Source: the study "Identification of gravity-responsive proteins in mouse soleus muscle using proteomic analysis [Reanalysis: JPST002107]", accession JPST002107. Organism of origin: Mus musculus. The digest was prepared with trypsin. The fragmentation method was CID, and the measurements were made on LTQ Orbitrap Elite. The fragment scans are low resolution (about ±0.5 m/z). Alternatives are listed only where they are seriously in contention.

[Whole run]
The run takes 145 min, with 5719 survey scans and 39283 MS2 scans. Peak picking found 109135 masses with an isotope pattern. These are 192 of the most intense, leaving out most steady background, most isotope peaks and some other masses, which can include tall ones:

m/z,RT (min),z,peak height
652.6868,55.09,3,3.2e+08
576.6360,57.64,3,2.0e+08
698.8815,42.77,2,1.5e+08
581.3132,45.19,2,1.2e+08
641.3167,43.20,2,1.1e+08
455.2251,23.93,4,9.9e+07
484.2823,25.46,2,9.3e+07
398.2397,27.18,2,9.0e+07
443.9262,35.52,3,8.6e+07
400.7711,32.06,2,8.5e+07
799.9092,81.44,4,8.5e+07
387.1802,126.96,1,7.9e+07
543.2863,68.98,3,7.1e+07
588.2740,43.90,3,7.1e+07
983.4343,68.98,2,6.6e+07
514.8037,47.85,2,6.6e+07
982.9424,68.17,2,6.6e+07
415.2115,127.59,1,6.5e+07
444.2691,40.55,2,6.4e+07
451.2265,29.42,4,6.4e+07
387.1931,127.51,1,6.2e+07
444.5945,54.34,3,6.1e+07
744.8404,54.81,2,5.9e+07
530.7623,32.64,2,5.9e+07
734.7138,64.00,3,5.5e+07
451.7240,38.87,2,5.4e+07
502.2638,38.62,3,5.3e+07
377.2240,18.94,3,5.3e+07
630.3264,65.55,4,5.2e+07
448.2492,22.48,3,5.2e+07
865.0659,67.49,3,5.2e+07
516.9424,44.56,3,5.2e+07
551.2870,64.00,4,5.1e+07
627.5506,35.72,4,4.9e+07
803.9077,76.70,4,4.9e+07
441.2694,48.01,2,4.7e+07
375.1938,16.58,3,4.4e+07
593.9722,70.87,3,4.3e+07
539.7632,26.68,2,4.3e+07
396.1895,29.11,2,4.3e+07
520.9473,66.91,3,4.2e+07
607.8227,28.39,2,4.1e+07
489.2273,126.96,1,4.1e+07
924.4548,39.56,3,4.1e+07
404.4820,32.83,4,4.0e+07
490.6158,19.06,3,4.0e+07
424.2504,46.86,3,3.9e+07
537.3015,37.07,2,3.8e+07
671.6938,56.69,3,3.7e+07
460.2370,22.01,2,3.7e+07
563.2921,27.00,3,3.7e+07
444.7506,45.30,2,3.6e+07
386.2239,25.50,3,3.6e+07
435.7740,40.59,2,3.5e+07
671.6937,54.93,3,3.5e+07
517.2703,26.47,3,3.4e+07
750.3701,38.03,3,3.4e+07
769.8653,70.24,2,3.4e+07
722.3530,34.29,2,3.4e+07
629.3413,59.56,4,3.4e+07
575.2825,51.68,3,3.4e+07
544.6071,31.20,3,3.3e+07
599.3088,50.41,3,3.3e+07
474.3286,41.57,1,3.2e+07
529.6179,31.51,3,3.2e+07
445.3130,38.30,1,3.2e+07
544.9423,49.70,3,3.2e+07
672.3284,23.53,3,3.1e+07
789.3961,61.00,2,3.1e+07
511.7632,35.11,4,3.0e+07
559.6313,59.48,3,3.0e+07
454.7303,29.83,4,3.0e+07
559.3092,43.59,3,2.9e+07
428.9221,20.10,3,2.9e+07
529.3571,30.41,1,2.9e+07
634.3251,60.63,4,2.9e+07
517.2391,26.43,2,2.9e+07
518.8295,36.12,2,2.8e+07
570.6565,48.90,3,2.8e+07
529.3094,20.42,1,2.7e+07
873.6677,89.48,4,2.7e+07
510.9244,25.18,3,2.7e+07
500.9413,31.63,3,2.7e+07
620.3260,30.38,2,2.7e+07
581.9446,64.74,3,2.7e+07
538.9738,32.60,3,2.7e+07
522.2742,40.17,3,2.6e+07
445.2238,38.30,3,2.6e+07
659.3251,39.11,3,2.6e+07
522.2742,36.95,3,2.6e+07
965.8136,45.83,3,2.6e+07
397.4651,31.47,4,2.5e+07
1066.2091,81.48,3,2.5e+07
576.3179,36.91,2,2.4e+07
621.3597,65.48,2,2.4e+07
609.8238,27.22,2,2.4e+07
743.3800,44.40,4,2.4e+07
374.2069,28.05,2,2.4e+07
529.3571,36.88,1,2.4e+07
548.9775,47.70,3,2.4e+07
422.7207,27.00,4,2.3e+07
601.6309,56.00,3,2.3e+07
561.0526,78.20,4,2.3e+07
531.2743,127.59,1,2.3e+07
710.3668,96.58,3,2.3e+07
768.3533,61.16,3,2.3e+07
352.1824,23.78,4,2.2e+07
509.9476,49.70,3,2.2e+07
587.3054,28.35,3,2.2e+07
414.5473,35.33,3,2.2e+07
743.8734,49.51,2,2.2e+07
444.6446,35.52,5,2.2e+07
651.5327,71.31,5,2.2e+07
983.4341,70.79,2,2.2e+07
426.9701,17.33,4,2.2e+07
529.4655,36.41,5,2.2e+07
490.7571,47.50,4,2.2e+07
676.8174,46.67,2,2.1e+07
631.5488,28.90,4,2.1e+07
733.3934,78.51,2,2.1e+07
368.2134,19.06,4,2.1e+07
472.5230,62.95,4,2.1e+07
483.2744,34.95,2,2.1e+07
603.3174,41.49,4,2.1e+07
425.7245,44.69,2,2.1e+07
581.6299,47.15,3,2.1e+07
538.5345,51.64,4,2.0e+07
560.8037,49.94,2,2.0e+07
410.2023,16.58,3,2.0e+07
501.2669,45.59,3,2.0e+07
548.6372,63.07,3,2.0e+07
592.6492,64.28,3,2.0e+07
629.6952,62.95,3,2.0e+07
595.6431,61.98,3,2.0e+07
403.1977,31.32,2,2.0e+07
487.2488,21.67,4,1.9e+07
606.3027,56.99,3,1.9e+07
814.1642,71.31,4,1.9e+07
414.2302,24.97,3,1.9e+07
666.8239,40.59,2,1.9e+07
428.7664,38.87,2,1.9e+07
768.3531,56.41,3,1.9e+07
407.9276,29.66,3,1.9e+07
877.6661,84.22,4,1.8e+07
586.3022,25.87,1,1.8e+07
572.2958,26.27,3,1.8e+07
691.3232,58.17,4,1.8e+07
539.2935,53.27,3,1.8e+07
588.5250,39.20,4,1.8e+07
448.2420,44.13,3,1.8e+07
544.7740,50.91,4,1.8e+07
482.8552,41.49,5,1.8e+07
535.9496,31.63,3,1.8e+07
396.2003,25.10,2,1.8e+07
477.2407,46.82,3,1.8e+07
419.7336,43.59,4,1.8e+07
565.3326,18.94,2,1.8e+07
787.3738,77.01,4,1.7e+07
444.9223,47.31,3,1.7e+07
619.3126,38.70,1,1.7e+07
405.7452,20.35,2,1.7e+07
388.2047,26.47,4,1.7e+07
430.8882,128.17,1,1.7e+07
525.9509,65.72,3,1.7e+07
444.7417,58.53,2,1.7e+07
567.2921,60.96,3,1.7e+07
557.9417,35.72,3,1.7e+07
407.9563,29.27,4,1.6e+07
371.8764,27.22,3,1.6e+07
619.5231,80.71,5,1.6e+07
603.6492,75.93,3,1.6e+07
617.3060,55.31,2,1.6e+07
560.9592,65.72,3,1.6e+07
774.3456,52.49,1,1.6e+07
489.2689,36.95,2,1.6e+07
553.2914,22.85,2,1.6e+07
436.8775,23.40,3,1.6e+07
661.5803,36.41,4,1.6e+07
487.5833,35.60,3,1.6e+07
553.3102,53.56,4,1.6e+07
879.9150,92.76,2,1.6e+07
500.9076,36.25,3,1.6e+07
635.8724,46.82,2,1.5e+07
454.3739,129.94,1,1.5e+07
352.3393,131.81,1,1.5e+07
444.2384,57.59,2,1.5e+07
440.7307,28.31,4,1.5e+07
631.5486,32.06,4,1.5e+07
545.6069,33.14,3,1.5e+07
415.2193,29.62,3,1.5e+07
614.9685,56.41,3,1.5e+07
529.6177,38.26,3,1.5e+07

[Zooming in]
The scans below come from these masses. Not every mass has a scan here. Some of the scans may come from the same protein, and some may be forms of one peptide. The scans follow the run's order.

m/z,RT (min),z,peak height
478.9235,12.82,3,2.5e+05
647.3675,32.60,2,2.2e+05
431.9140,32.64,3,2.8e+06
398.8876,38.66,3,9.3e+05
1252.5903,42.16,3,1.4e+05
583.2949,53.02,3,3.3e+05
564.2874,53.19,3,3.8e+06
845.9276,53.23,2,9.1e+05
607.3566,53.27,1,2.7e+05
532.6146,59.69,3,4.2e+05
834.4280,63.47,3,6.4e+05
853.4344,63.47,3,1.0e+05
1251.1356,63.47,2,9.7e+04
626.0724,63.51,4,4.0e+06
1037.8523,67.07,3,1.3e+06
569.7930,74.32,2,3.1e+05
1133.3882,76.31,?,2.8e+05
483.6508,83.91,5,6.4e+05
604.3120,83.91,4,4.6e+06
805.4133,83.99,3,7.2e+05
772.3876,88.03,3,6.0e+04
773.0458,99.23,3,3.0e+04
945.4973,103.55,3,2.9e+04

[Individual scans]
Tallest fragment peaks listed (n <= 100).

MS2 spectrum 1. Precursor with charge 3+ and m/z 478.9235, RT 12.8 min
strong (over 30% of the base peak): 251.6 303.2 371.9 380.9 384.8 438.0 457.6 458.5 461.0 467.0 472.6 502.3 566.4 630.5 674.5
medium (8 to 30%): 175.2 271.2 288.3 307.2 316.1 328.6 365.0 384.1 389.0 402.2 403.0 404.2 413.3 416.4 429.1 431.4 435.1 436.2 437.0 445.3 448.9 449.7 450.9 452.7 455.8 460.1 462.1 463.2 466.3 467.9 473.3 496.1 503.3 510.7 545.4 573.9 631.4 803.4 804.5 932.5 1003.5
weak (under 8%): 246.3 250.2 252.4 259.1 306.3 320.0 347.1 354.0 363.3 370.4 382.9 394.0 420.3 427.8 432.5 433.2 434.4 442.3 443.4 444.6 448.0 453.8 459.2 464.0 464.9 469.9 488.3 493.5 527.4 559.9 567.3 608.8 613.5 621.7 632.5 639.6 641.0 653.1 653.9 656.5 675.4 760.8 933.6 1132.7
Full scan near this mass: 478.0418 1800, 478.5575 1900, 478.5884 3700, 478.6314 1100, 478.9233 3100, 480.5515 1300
Shortlist:
- TLEFALQESLQR | high, 90%
Peaks accounted for:
| m/z | ion |
|---|---|
| 467.0 | b(8)^2+ |
| 472.6 | y(8)^2+ |
| 457.6 | b(8)-H2O^2+ |
| 380.9 | y(6)^2+ |
| 303.2 | y(2) |
| 175.2 | y(1) |
| 803.4 | b(7) |
| 316.1 | a(3) |
| 416.4 | y(3) |
| 402.2 | b(7)^2+ |
| 932.5 | b(8) |
| 510.7 | b(9)^2+ |
| 1132.7 | b(10) |
| 933.6 | b(8) iso1 |

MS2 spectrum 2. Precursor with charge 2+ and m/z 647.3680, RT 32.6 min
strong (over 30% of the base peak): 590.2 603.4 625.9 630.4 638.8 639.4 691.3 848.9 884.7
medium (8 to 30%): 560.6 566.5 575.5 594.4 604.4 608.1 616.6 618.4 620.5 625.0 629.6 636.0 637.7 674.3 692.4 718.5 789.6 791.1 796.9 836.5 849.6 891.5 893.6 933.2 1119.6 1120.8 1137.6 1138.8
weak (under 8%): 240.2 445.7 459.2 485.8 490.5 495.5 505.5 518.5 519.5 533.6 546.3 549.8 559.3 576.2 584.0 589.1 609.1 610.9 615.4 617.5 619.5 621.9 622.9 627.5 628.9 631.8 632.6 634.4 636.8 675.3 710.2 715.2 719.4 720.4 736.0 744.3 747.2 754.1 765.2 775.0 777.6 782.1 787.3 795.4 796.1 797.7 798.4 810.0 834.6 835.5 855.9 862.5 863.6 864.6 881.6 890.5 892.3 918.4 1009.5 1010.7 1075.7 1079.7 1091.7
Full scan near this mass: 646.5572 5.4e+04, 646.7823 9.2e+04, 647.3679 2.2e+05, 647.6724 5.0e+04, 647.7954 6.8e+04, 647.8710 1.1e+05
Shortlist:
- RQKYDITTLR | very high, 99%
Peaks accounted for:
| m/z | ion |
|---|---|
| 638.8 | prec-H2O^2+ |
| 603.4 | y(5) |
| 691.3 | b(5) |
| 604.4 | y(5) iso1 |
| 692.4 | b(5) iso1 |
| 674.3 | b(5)-NH3 |
| 1137.6 | y(9) |
| 1119.6 | b(9) |
| 1120.8 | b(9) iso1 |
| 718.5 | y(6) |
| 560.6 | b(9)^2+ or y(9)-H2O^2+ |
| 1138.8 | y(9) iso1 |
| 576.2 | b(4) |
| 1009.5 | y(8) |
| 881.6 | y(7) |
| 675.3 | b(5)-NH3 iso1 |
| 1010.7 | y(8) iso1 |
| 490.5 | y(4) |
| 719.4 | y(6) iso1 |
| 559.3 | b(4)-NH3 |

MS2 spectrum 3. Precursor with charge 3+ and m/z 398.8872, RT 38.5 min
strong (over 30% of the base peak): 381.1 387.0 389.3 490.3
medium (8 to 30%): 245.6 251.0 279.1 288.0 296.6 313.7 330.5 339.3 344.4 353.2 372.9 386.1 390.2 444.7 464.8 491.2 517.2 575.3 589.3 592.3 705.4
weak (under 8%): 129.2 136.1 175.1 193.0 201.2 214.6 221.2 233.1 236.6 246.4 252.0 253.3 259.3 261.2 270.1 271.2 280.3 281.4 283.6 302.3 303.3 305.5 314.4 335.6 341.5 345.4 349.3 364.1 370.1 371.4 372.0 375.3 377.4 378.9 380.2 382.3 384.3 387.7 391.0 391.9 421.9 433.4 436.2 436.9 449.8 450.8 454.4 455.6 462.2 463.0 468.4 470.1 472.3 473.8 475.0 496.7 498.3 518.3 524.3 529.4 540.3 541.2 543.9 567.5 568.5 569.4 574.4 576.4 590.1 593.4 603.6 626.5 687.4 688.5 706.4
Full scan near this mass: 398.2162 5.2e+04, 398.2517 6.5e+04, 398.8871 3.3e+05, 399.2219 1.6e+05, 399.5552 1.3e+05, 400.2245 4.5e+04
Shortlist: no reliable match

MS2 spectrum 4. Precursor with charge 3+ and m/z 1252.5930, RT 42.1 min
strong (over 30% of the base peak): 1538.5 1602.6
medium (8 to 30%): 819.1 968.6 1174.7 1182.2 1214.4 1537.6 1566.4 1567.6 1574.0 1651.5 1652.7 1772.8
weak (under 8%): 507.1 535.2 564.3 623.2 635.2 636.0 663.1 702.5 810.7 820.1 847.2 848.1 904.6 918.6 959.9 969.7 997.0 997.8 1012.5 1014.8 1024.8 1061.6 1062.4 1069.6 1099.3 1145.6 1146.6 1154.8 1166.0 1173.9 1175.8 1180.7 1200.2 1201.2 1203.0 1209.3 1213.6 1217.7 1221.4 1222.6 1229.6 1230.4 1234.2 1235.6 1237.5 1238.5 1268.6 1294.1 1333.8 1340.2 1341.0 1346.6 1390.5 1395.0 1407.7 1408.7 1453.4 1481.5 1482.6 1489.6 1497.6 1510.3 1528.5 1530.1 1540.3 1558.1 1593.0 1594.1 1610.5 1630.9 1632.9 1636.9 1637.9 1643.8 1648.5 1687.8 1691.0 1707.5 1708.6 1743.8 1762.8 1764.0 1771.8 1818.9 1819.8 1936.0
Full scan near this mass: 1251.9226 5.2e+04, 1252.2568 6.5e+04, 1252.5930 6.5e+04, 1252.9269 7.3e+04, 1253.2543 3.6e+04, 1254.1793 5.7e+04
Shortlist: unassigned

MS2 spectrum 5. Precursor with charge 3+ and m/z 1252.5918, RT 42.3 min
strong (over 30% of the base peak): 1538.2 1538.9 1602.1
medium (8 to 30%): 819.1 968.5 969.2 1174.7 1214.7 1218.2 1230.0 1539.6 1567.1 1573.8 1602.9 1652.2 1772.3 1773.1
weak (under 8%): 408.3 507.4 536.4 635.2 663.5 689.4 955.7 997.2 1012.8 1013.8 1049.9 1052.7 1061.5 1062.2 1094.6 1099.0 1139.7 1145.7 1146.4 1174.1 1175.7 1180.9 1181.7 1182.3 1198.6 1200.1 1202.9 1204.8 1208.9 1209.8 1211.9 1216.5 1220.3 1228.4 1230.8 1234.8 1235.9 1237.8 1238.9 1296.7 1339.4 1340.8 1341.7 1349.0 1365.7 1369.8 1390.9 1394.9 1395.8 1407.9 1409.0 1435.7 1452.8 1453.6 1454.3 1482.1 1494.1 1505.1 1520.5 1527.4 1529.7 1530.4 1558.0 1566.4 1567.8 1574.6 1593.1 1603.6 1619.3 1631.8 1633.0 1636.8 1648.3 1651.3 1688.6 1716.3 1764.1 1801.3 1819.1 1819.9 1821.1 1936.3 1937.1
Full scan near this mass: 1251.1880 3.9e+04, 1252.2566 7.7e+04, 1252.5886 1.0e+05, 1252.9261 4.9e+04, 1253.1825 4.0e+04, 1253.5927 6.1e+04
Shortlist:
- LPGSDNLYDDPYQPEMTPGPLQPPAAPPTSTSSSAR via the M+1 peak | low, 60%
Peaks accounted for:
| m/z | ion |
|---|---|
| 969.2 | b(17)^2+ |
| 1529.7 | y(29)^2+ |
| 1819.1 | y(19) |
| 1567.8 | y(16) |
| 1819.9 | y(19) iso1 |
| 1390.9 | y(27)^2+ |
| 507.4 | y(5) |
| 1061.5 | y(11) |
| 1094.6 | b(20)^2+ |

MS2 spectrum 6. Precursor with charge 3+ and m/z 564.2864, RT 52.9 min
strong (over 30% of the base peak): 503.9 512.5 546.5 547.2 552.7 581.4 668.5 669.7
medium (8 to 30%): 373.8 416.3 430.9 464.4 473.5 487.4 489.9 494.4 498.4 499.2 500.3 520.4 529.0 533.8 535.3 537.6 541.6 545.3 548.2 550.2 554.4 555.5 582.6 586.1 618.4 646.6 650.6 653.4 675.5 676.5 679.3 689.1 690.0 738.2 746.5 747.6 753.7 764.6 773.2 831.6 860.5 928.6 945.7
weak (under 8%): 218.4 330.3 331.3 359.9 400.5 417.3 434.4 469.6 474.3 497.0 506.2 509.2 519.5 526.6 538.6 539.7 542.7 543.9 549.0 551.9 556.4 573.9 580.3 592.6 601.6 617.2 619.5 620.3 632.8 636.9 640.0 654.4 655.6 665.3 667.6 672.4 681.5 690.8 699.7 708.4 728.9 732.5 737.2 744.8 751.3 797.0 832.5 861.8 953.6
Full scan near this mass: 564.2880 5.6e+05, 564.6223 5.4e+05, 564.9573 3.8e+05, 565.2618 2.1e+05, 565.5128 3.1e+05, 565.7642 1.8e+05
Shortlist:
- KALSSMGANYSSYLAK | very high, 99%
Peaks accounted for:
| m/z | ion |
|---|---|
| 668.5 | y(6) |
| 512.5 | b(10)^2+ |
| 581.4 | y(5) |
| 831.6 | y(7) |
| 618.4 | b(6) |
| 675.5 | b(7) |
| 537.6 | y(10)^2+ |
| 416.3 | y(7)^2+ |
| 773.2 | b(15)^2+ or y(15)-H2O^2+ |
| 860.5 | b(9) |
| 746.5 | b(8) or y(14)^2+ |
| 487.4 | b(5) |
| 473.5 | y(8)^2+ |
| 494.4 | y(4) |
| 430.9 | b(9)^2+ |
| 928.6 | y(8)-NH3 |
| 373.8 | b(8)^2+ |
| 646.6 | y(12)^2+ |
| 582.6 | y(5) iso1 |
| 676.5 | b(7) iso1 |
| 945.7 | y(8) |
| 832.5 | y(7) iso1 |
| 331.3 | y(3) |
| 619.5 | b(6) iso1 |
| 218.4 | y(2) |

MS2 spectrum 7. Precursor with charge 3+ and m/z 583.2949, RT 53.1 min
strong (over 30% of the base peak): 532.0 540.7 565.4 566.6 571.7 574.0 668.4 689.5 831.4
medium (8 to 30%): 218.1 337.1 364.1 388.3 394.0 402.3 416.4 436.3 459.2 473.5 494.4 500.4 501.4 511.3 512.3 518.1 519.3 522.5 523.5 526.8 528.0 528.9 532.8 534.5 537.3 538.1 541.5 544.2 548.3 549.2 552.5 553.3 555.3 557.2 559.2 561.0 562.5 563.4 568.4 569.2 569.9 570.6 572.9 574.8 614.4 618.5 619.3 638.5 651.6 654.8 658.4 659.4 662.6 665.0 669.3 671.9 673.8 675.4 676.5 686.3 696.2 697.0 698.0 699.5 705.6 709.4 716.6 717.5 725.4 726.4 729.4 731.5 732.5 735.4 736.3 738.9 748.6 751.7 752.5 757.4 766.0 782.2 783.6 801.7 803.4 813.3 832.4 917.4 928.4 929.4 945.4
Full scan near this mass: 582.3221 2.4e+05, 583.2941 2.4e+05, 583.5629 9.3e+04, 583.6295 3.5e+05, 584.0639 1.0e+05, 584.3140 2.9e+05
Shortlist:
- K[Carbamidomethyl]ALSSMGANYSSYLAK | low, 40%
- [Carbamidomethyl]-KALSSMGANYSSYLAK | low, 40%
Peaks accounted for (best match):
| m/z | ion |
|---|---|
| 668.4 | y(6) |
| 540.7 | b(10)^2+ |
| 532.0 | b(10)-H2O^2+ |
| 831.4 | y(7) |
| 675.4 | b(6) |
| 803.4 | b(8) |
| 669.3 | y(6) iso1 |
| 473.5 | y(8)^2+ |
| 766.0 | b(14)^2+ |
| 402.3 | b(8)^2+ |
| 832.4 | y(7) iso1 |
| 537.3 | y(10)^2+ |
| 218.1 | y(2) |
| 917.4 | b(9) |
| 676.5 | b(6) iso1 |
| 494.4 | y(4) |
| 945.4 | y(8) |
| 709.4 | b(13)^2+ |

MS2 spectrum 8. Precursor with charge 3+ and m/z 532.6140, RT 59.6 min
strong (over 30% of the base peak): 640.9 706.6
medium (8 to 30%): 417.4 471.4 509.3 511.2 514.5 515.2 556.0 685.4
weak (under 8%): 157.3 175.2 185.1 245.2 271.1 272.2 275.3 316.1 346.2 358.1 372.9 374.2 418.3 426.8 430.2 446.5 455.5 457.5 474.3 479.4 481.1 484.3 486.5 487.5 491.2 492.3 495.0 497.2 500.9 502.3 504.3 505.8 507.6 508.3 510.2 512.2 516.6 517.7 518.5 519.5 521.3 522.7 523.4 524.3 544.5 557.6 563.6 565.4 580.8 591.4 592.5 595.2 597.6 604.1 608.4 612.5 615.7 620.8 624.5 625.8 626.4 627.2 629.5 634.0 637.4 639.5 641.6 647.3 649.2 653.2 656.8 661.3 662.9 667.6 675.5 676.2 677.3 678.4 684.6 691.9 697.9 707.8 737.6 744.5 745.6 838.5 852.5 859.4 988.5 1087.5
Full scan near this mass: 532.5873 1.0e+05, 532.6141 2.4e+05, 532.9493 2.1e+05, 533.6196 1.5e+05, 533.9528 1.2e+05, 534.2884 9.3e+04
Shortlist:
- ALMGLYN[Deamidated]GQVLC[Carbamidomethyl]KK | moderate, 70%
- ALMGLYNGQ[Deamidated]VLC[Carbamidomethyl]KK | very low, 30%
Peaks accounted for (best match):
| m/z | ion |
|---|---|
| 706.6 | y(12)^2+ |
| 640.9 | y(11)^2+ |
| 471.4 | y(12)^3+ |
| 509.3 | y(13)^3+ |
| 556.0 | y(9)^2+ |
| 612.5 | y(10)^2+ |
| 185.1 | b(2) |
| 661.3 | b(12)^2+ |
| 647.3 | y(5) |
| 316.1 | b(3) |

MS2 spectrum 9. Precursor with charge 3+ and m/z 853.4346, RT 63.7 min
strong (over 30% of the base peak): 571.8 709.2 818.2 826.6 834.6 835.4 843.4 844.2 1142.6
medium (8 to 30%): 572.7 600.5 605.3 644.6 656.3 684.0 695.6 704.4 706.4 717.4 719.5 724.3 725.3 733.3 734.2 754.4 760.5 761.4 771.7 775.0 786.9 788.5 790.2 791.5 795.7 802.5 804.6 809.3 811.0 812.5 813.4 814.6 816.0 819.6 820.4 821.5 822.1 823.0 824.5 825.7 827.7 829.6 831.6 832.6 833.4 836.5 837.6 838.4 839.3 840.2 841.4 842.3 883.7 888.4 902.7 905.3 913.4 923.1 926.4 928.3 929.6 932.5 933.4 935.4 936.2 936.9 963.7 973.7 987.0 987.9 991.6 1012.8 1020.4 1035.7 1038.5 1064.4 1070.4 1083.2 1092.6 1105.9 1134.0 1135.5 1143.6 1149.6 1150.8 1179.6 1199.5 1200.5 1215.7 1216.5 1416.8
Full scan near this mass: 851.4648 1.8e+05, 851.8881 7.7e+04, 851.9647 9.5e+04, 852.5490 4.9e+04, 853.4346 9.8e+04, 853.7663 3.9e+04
Shortlist:
- KYE[Carbamidomethyl]VLALLYHEPPEDDKASQR | very low, 35%
- KYEVLALLYH[Carbamidomethyl]EPPEDDKASQR | very low, 15%
- K[Carbamidomethyl]YEVLALLYHEPPEDDKASQR | very low, 15%
Peaks accounted for (best match):
| m/z | ion |
|---|---|
| 1142.6 | y(10) |
| 843.4 | y(14)^2+ |
| 571.8 | y(10)^2+ |
| 709.2 | b(11)^2+ |
| 644.6 | b(10)^2+ |
| 1215.7 | y(20)^2+ |
| 1143.6 | y(10) iso1 |
| 761.4 | b(6) |
| 819.6 | y(7) |
| 1416.8 | b(11) |
| 991.6 | y(17)^2+ |
| 704.4 | y(6) |

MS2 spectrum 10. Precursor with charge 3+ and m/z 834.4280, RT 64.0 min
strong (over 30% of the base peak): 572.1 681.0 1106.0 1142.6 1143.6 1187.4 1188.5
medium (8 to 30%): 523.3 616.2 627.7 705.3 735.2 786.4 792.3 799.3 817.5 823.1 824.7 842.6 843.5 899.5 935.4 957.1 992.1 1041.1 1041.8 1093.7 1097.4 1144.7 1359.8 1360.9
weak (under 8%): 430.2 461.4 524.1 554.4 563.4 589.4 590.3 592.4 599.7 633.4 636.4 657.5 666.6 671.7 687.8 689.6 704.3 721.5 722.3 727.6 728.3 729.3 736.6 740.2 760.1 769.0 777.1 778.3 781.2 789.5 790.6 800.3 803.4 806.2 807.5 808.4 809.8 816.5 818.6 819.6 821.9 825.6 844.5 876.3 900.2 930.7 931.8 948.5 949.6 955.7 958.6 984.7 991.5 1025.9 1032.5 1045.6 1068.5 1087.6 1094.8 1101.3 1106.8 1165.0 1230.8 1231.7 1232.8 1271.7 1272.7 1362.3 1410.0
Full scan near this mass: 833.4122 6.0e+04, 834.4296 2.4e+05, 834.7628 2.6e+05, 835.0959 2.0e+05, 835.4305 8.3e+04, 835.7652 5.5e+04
Shortlist:
- KYEVLALLYHEPPEDDKASQR | very high, 99%
Peaks accounted for:
| m/z | ion |
|---|---|
| 572.1 | y(10)^2+ |
| 1142.6 | y(10) |
| 1187.4 | y(20)^2+ |
| 1106.0 | y(19)^2+ |
| 1143.6 | y(10) iso1 |
| 935.4 | y(16)^2+ |
| 1359.8 | b(11) |
| 705.3 | y(12)^2+ |
| 786.4 | y(13)^2+ |
| 1360.9 | b(11) iso1 |
| 957.1 | b(16)^2+ |
| 616.2 | b(10)^2+ |
| 817.5 | b(7) |
| 899.5 | y(15)^2+ or b(15)^2+ |
| 1041.1 | y(18)^2+ |
| 523.3 | y(9)^2+ |
| 1093.7 | b(9) |
| 589.4 | y(5) |
| 930.7 | b(8) |
| 1045.6 | y(9) |
| 1094.8 | b(9) iso1 |
| 1230.8 | b(10) |
| 1271.7 | y(11) |
| 931.8 | b(8) iso1 |
| 948.5 | y(8) |
| 633.4 | b(5) |
| 818.6 | b(7) iso1 |
| 461.4 | y(4) |
| 949.6 | y(8) iso1 |
| 590.3 | y(5) iso1 |
| 636.4 | y(11)^2+ |

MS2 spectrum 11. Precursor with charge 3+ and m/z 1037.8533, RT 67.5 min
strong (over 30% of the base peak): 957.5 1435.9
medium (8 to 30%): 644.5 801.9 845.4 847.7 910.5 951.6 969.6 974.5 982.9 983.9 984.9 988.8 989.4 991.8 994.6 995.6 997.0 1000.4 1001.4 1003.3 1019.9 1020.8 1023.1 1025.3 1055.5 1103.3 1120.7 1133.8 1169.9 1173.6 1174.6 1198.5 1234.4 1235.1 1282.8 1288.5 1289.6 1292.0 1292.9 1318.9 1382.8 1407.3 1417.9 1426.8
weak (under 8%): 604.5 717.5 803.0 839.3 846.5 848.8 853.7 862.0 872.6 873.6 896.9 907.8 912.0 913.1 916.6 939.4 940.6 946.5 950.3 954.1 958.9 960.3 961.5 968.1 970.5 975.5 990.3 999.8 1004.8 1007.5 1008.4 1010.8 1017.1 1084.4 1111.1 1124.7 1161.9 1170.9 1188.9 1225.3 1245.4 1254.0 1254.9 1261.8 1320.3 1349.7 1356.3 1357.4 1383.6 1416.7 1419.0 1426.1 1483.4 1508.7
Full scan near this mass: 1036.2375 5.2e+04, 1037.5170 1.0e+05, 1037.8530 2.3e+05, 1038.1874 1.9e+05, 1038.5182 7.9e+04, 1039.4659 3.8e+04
Shortlist:
- YAMGKLSMLVLLPSCSEDNVNSLQELEK | low, 60%
Peaks accounted for:
| m/z | ion |
|---|---|
| 1173.6 | y(10) |
| 1417.9 | b(13) or y(12) |
| 1174.6 | y(10) iso1 |
| 1133.8 | b(21)^2+ |
| 1483.4 | b(27)^2+ |

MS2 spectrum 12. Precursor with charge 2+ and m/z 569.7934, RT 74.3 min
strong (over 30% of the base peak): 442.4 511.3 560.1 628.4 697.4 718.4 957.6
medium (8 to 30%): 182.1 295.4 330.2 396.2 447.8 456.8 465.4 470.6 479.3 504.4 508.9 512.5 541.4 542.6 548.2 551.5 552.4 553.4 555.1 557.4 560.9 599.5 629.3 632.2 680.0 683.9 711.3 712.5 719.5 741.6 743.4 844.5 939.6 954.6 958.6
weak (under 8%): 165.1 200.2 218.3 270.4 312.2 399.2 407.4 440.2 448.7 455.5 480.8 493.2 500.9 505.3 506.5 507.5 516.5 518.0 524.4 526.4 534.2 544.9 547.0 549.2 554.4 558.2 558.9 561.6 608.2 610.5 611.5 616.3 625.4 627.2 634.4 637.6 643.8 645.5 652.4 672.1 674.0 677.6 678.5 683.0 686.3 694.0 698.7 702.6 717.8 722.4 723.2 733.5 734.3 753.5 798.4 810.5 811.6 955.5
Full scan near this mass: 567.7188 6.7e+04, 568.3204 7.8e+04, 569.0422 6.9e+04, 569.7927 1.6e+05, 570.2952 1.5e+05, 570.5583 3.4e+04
Shortlist:
- AKELWDTLY | very high, 99%
Peaks accounted for:
| m/z | ion |
|---|---|
| 957.6 | b(8) |
| 628.4 | b(5) |
| 697.4 | y(5) |
| 442.4 | b(4) |
| 511.3 | y(4) |
| 182.1 | y(1) |
| 939.6 | y(7) |
| 743.4 | b(6) |
| 844.5 | b(7) |
| 295.4 | y(2) |
| 479.3 | b(8)^2+ |
| 396.2 | y(3) |
| 958.6 | b(8) iso1 |
| 629.3 | b(5) iso1 |
| 312.2 | b(3)-NH3 |
| 200.2 | b(2) |
| 810.5 | y(6) |

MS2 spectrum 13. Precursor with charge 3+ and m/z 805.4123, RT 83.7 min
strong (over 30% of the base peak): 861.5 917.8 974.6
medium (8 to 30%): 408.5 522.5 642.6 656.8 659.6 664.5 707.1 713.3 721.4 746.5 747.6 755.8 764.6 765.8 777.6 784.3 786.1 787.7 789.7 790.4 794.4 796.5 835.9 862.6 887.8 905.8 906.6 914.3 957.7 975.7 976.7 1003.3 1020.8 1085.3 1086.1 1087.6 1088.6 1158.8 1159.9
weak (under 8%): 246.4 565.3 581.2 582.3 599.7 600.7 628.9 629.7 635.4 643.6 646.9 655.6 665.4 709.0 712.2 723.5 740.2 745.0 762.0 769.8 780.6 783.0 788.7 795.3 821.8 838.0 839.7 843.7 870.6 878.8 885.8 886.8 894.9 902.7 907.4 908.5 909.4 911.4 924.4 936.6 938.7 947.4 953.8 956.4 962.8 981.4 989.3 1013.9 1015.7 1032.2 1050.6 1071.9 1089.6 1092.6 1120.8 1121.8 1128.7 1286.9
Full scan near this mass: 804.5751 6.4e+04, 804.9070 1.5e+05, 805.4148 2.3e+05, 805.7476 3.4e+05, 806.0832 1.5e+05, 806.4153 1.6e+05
Shortlist:
- RQNKDLMELQALIDSHFEAR | very high, 99%
Peaks accounted for:
| m/z | ion |
|---|---|
| 861.5 | y(7) |
| 974.6 | y(8) |
| 1085.3 | b(18)^2+ |
| 1087.6 | y(9) |
| 746.5 | y(6) |
| 975.7 | y(8) iso1 |
| 1158.8 | y(10) |
| 862.6 | y(7) iso1 |
| 664.5 | b(11)^2+ |
| 1088.6 | y(9) iso1 |
| 1020.8 | b(17)^2+ |
| 1159.9 | y(10) iso1 |
| 777.6 | b(13)^2+ |
| 747.6 | y(6) iso1 |
| 659.6 | y(5) |
| 522.5 | y(4) |
| 1015.7 | b(8) |
| 1128.7 | b(9) |
| 246.4 | y(2) |

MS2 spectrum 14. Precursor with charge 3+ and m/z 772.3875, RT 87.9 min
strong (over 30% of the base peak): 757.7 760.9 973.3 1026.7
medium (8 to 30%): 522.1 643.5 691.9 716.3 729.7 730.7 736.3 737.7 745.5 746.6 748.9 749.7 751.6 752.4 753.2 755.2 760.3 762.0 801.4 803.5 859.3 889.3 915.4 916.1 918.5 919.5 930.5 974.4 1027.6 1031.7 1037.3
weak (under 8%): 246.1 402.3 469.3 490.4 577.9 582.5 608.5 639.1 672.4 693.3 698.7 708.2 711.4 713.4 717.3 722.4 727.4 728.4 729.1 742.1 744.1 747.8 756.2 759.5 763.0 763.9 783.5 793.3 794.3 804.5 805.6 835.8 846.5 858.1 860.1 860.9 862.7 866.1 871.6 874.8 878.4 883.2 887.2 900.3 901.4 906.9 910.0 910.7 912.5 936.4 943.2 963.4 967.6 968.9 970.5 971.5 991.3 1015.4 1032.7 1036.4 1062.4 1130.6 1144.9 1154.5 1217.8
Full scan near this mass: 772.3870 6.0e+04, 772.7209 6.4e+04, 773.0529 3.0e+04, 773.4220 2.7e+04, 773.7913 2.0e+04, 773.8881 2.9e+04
Shortlist:
- QNKDLMELQALIDSH[Carbamidomethyl]FEAR | moderate, 80%
- QNKDLMELQALIDSHFE[Carbamidomethyl]AR | very low, 5%
Peaks accounted for (best match):
| m/z | ion |
|---|---|
| 973.3 | y(16)^2+ |
| 1026.7 | b(17)-H2O^2+ |
| 859.3 | b(7) or y(14)^2+ |
| 918.5 | y(7) |
| 691.9 | y(17)^3+ |
| 1037.3 | y(17)^2+ |
| 915.4 | y(15)^2+ |
| 803.5 | y(6) |
| 919.5 | y(7) iso1 |
| 1031.7 | y(8) |
| 716.3 | y(5) |
| 522.1 | y(4) |
| 1032.7 | y(8) iso1 |
| 729.1 | y(12)^2+ |
| 672.4 | y(11)^2+ |
| 804.5 | y(6) iso1 |
| 717.3 | y(5) iso1 |
| 608.5 | y(10)^2+ |

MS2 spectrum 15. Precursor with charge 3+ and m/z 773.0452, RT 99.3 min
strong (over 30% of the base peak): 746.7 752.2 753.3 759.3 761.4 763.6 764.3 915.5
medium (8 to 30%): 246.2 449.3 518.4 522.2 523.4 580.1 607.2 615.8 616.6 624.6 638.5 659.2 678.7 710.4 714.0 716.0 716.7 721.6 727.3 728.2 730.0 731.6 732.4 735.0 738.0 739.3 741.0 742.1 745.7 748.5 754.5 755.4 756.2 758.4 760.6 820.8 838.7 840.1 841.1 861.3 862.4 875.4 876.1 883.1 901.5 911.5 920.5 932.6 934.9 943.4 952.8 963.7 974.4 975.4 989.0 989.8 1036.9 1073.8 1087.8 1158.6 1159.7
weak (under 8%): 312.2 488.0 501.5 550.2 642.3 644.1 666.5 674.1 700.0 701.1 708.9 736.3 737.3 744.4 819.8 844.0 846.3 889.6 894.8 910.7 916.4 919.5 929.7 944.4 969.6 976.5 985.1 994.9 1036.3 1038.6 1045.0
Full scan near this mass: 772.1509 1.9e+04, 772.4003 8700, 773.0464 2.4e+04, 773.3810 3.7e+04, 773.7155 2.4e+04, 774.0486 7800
Against scan 13, this peptide measures about 97.10 Da lighter. Shared peaks include that scan's y(2), y(4), y(5), y(7), y(8) and y(10). Shifted by that mass, divided by the ion's charge: that scan's b(11)^2+ to 615.8 (b(10)^2+ here).
Shortlist:
- [Carbamyl]-QNKDLM[Oxidation]ELQALIDSHFEAR | moderate, 75%
- QNK[Carbamyl]DLM[Oxidation]ELQALIDSHFEAR | very low, 5%
Peaks accounted for (best match):
| m/z | ion |
|---|---|
| 974.4 | y(8) |
| 952.8 | y(16)^2+ |
| 615.8 | b(10)^2+ |
| 861.3 | y(7) |
| 975.4 | y(8) iso1 |
| 862.4 | y(7) iso1 |
| 580.1 | y(10)^2+ or b(9)^2+ |
| 838.7 | y(14)^2+ |
| 522.2 | y(4) |
| 1073.8 | y(18)^2+ |
| 1159.7 | b(9) |
| 1158.6 | y(10) |
| 659.2 | y(5) |
| 246.2 | y(2) |
| 644.1 | y(11)^2+ |

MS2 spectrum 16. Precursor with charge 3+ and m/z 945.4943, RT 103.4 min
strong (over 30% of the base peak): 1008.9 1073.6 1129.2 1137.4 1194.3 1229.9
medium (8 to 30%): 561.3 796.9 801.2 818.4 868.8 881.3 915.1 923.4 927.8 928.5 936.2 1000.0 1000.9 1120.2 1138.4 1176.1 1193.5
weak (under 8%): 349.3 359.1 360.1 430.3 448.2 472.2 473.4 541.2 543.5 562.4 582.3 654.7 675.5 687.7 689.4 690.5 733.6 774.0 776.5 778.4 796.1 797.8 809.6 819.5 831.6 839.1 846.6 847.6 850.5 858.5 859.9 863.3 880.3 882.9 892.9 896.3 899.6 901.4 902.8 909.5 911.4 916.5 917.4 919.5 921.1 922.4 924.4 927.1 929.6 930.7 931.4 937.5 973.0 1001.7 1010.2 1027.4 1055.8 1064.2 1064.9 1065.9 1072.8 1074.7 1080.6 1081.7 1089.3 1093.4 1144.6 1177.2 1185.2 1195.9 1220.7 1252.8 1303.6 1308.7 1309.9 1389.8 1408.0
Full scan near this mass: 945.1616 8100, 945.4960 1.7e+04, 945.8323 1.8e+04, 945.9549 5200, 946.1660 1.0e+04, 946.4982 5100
Shortlist:
- ASAFALQEQ[Deamidated]PVVNAVIDDATKEVVYR | low, 55%
- ASAFALQEQPVVN[Deamidated]AVIDDATKEVVYR | very low, 25%
Peaks accounted for (best match):
| m/z | ion |
|---|---|
| 1073.6 | y(19)^2+ |
| 1194.3 | y(21)^2+ |
| 1137.4 | y(20)^2+ |
| 1008.9 | y(18)^2+ |
| 1229.9 | y(22)^2+ |
| 1000.0 | y(18)-H2O^2+ |
| 818.4 | b(8) |
| 796.9 | y(14)^2+ |
| 561.3 | b(6) |
| 819.5 | b(8) iso1 |
| 1308.7 | y(11) |
| 1080.6 | y(9) |
| 448.2 | b(5) |
| 689.4 | b(7) |
| 1309.9 | y(11) iso1 |
| 562.4 | b(6) iso1 |

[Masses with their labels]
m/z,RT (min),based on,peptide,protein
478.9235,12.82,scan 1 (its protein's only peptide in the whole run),TLEFALQESLQR,Atp10d (rests on one peptide)
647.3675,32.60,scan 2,RQKYDITTLR,Tnnt3
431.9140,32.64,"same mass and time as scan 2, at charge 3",RQKYDITTLR,Tnnt3
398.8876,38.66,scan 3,unassigned,-
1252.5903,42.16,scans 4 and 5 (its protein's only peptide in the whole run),LPGSDNLYDDPYQPEMTPGPLQPPAAPPTSTSSSAR via the M+1 peak (uncertain),"Taok2, if the peptide is right (rests on one peptide)"
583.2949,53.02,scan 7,K[Carbamidomethyl]ALSSMGANYSSYLAK (only a guess),"Tnnt3, if the peptide is right"
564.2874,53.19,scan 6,KALSSMGANYSSYLAK,Tnnt3
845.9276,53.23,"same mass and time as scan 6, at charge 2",KALSSMGANYSSYLAK,Tnnt3
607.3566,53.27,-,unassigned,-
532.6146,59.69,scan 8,ALMGLYN[Deamidated]GQVLC[Carbamidomethyl]KK (site uncertain),Hadha
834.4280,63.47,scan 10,KYEVLALLYHEPPEDDKASQR,Casq1
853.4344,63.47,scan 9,KYE[Carbamidomethyl]VLALLYHEPPEDDKASQR (only a guess),"Casq1, if the peptide is right"
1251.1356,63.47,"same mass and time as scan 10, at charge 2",KYEVLALLYHEPPEDDKASQR,Casq1
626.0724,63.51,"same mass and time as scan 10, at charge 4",KYEVLALLYHEPPEDDKASQR,Casq1
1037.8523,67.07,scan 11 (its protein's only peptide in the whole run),YAMGKLSMLVLLPSCSEDNVNSLQELEK (uncertain),"Serpinb12, if the peptide is right (rests on one peptide)"
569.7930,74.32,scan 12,AKELWDTLY,Tnnt3
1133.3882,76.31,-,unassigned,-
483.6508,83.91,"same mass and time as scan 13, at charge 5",RQNKDLMELQALIDSHFEAR,Tnnt3
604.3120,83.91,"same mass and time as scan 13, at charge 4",RQNKDLMELQALIDSHFEAR,Tnnt3
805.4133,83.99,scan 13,RQNKDLMELQALIDSHFEAR,Tnnt3
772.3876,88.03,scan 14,QNKDLMELQALIDSH[Carbamidomethyl]FEAR (site uncertain),Tnnt3
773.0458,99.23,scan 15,[Carbamyl]-QNKDLM[Oxidation]ELQALIDSHFEAR (site uncertain),Tnnt3
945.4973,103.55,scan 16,ASAFALQEQ[Deamidated]PVVNAVIDDATKEVVYR (uncertain),"Dlst, if the peptide is right"

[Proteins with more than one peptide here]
- Scans 2, 6, 12, 13, 14 and 15: 5 peptides of Troponin T, fast skeletal muscle (Tnnt3, Q9QZ47). These scans cover residues 77-96, 159-174, 214-222 and 237-246 of its 272 residues. Scan 7 may belong here too.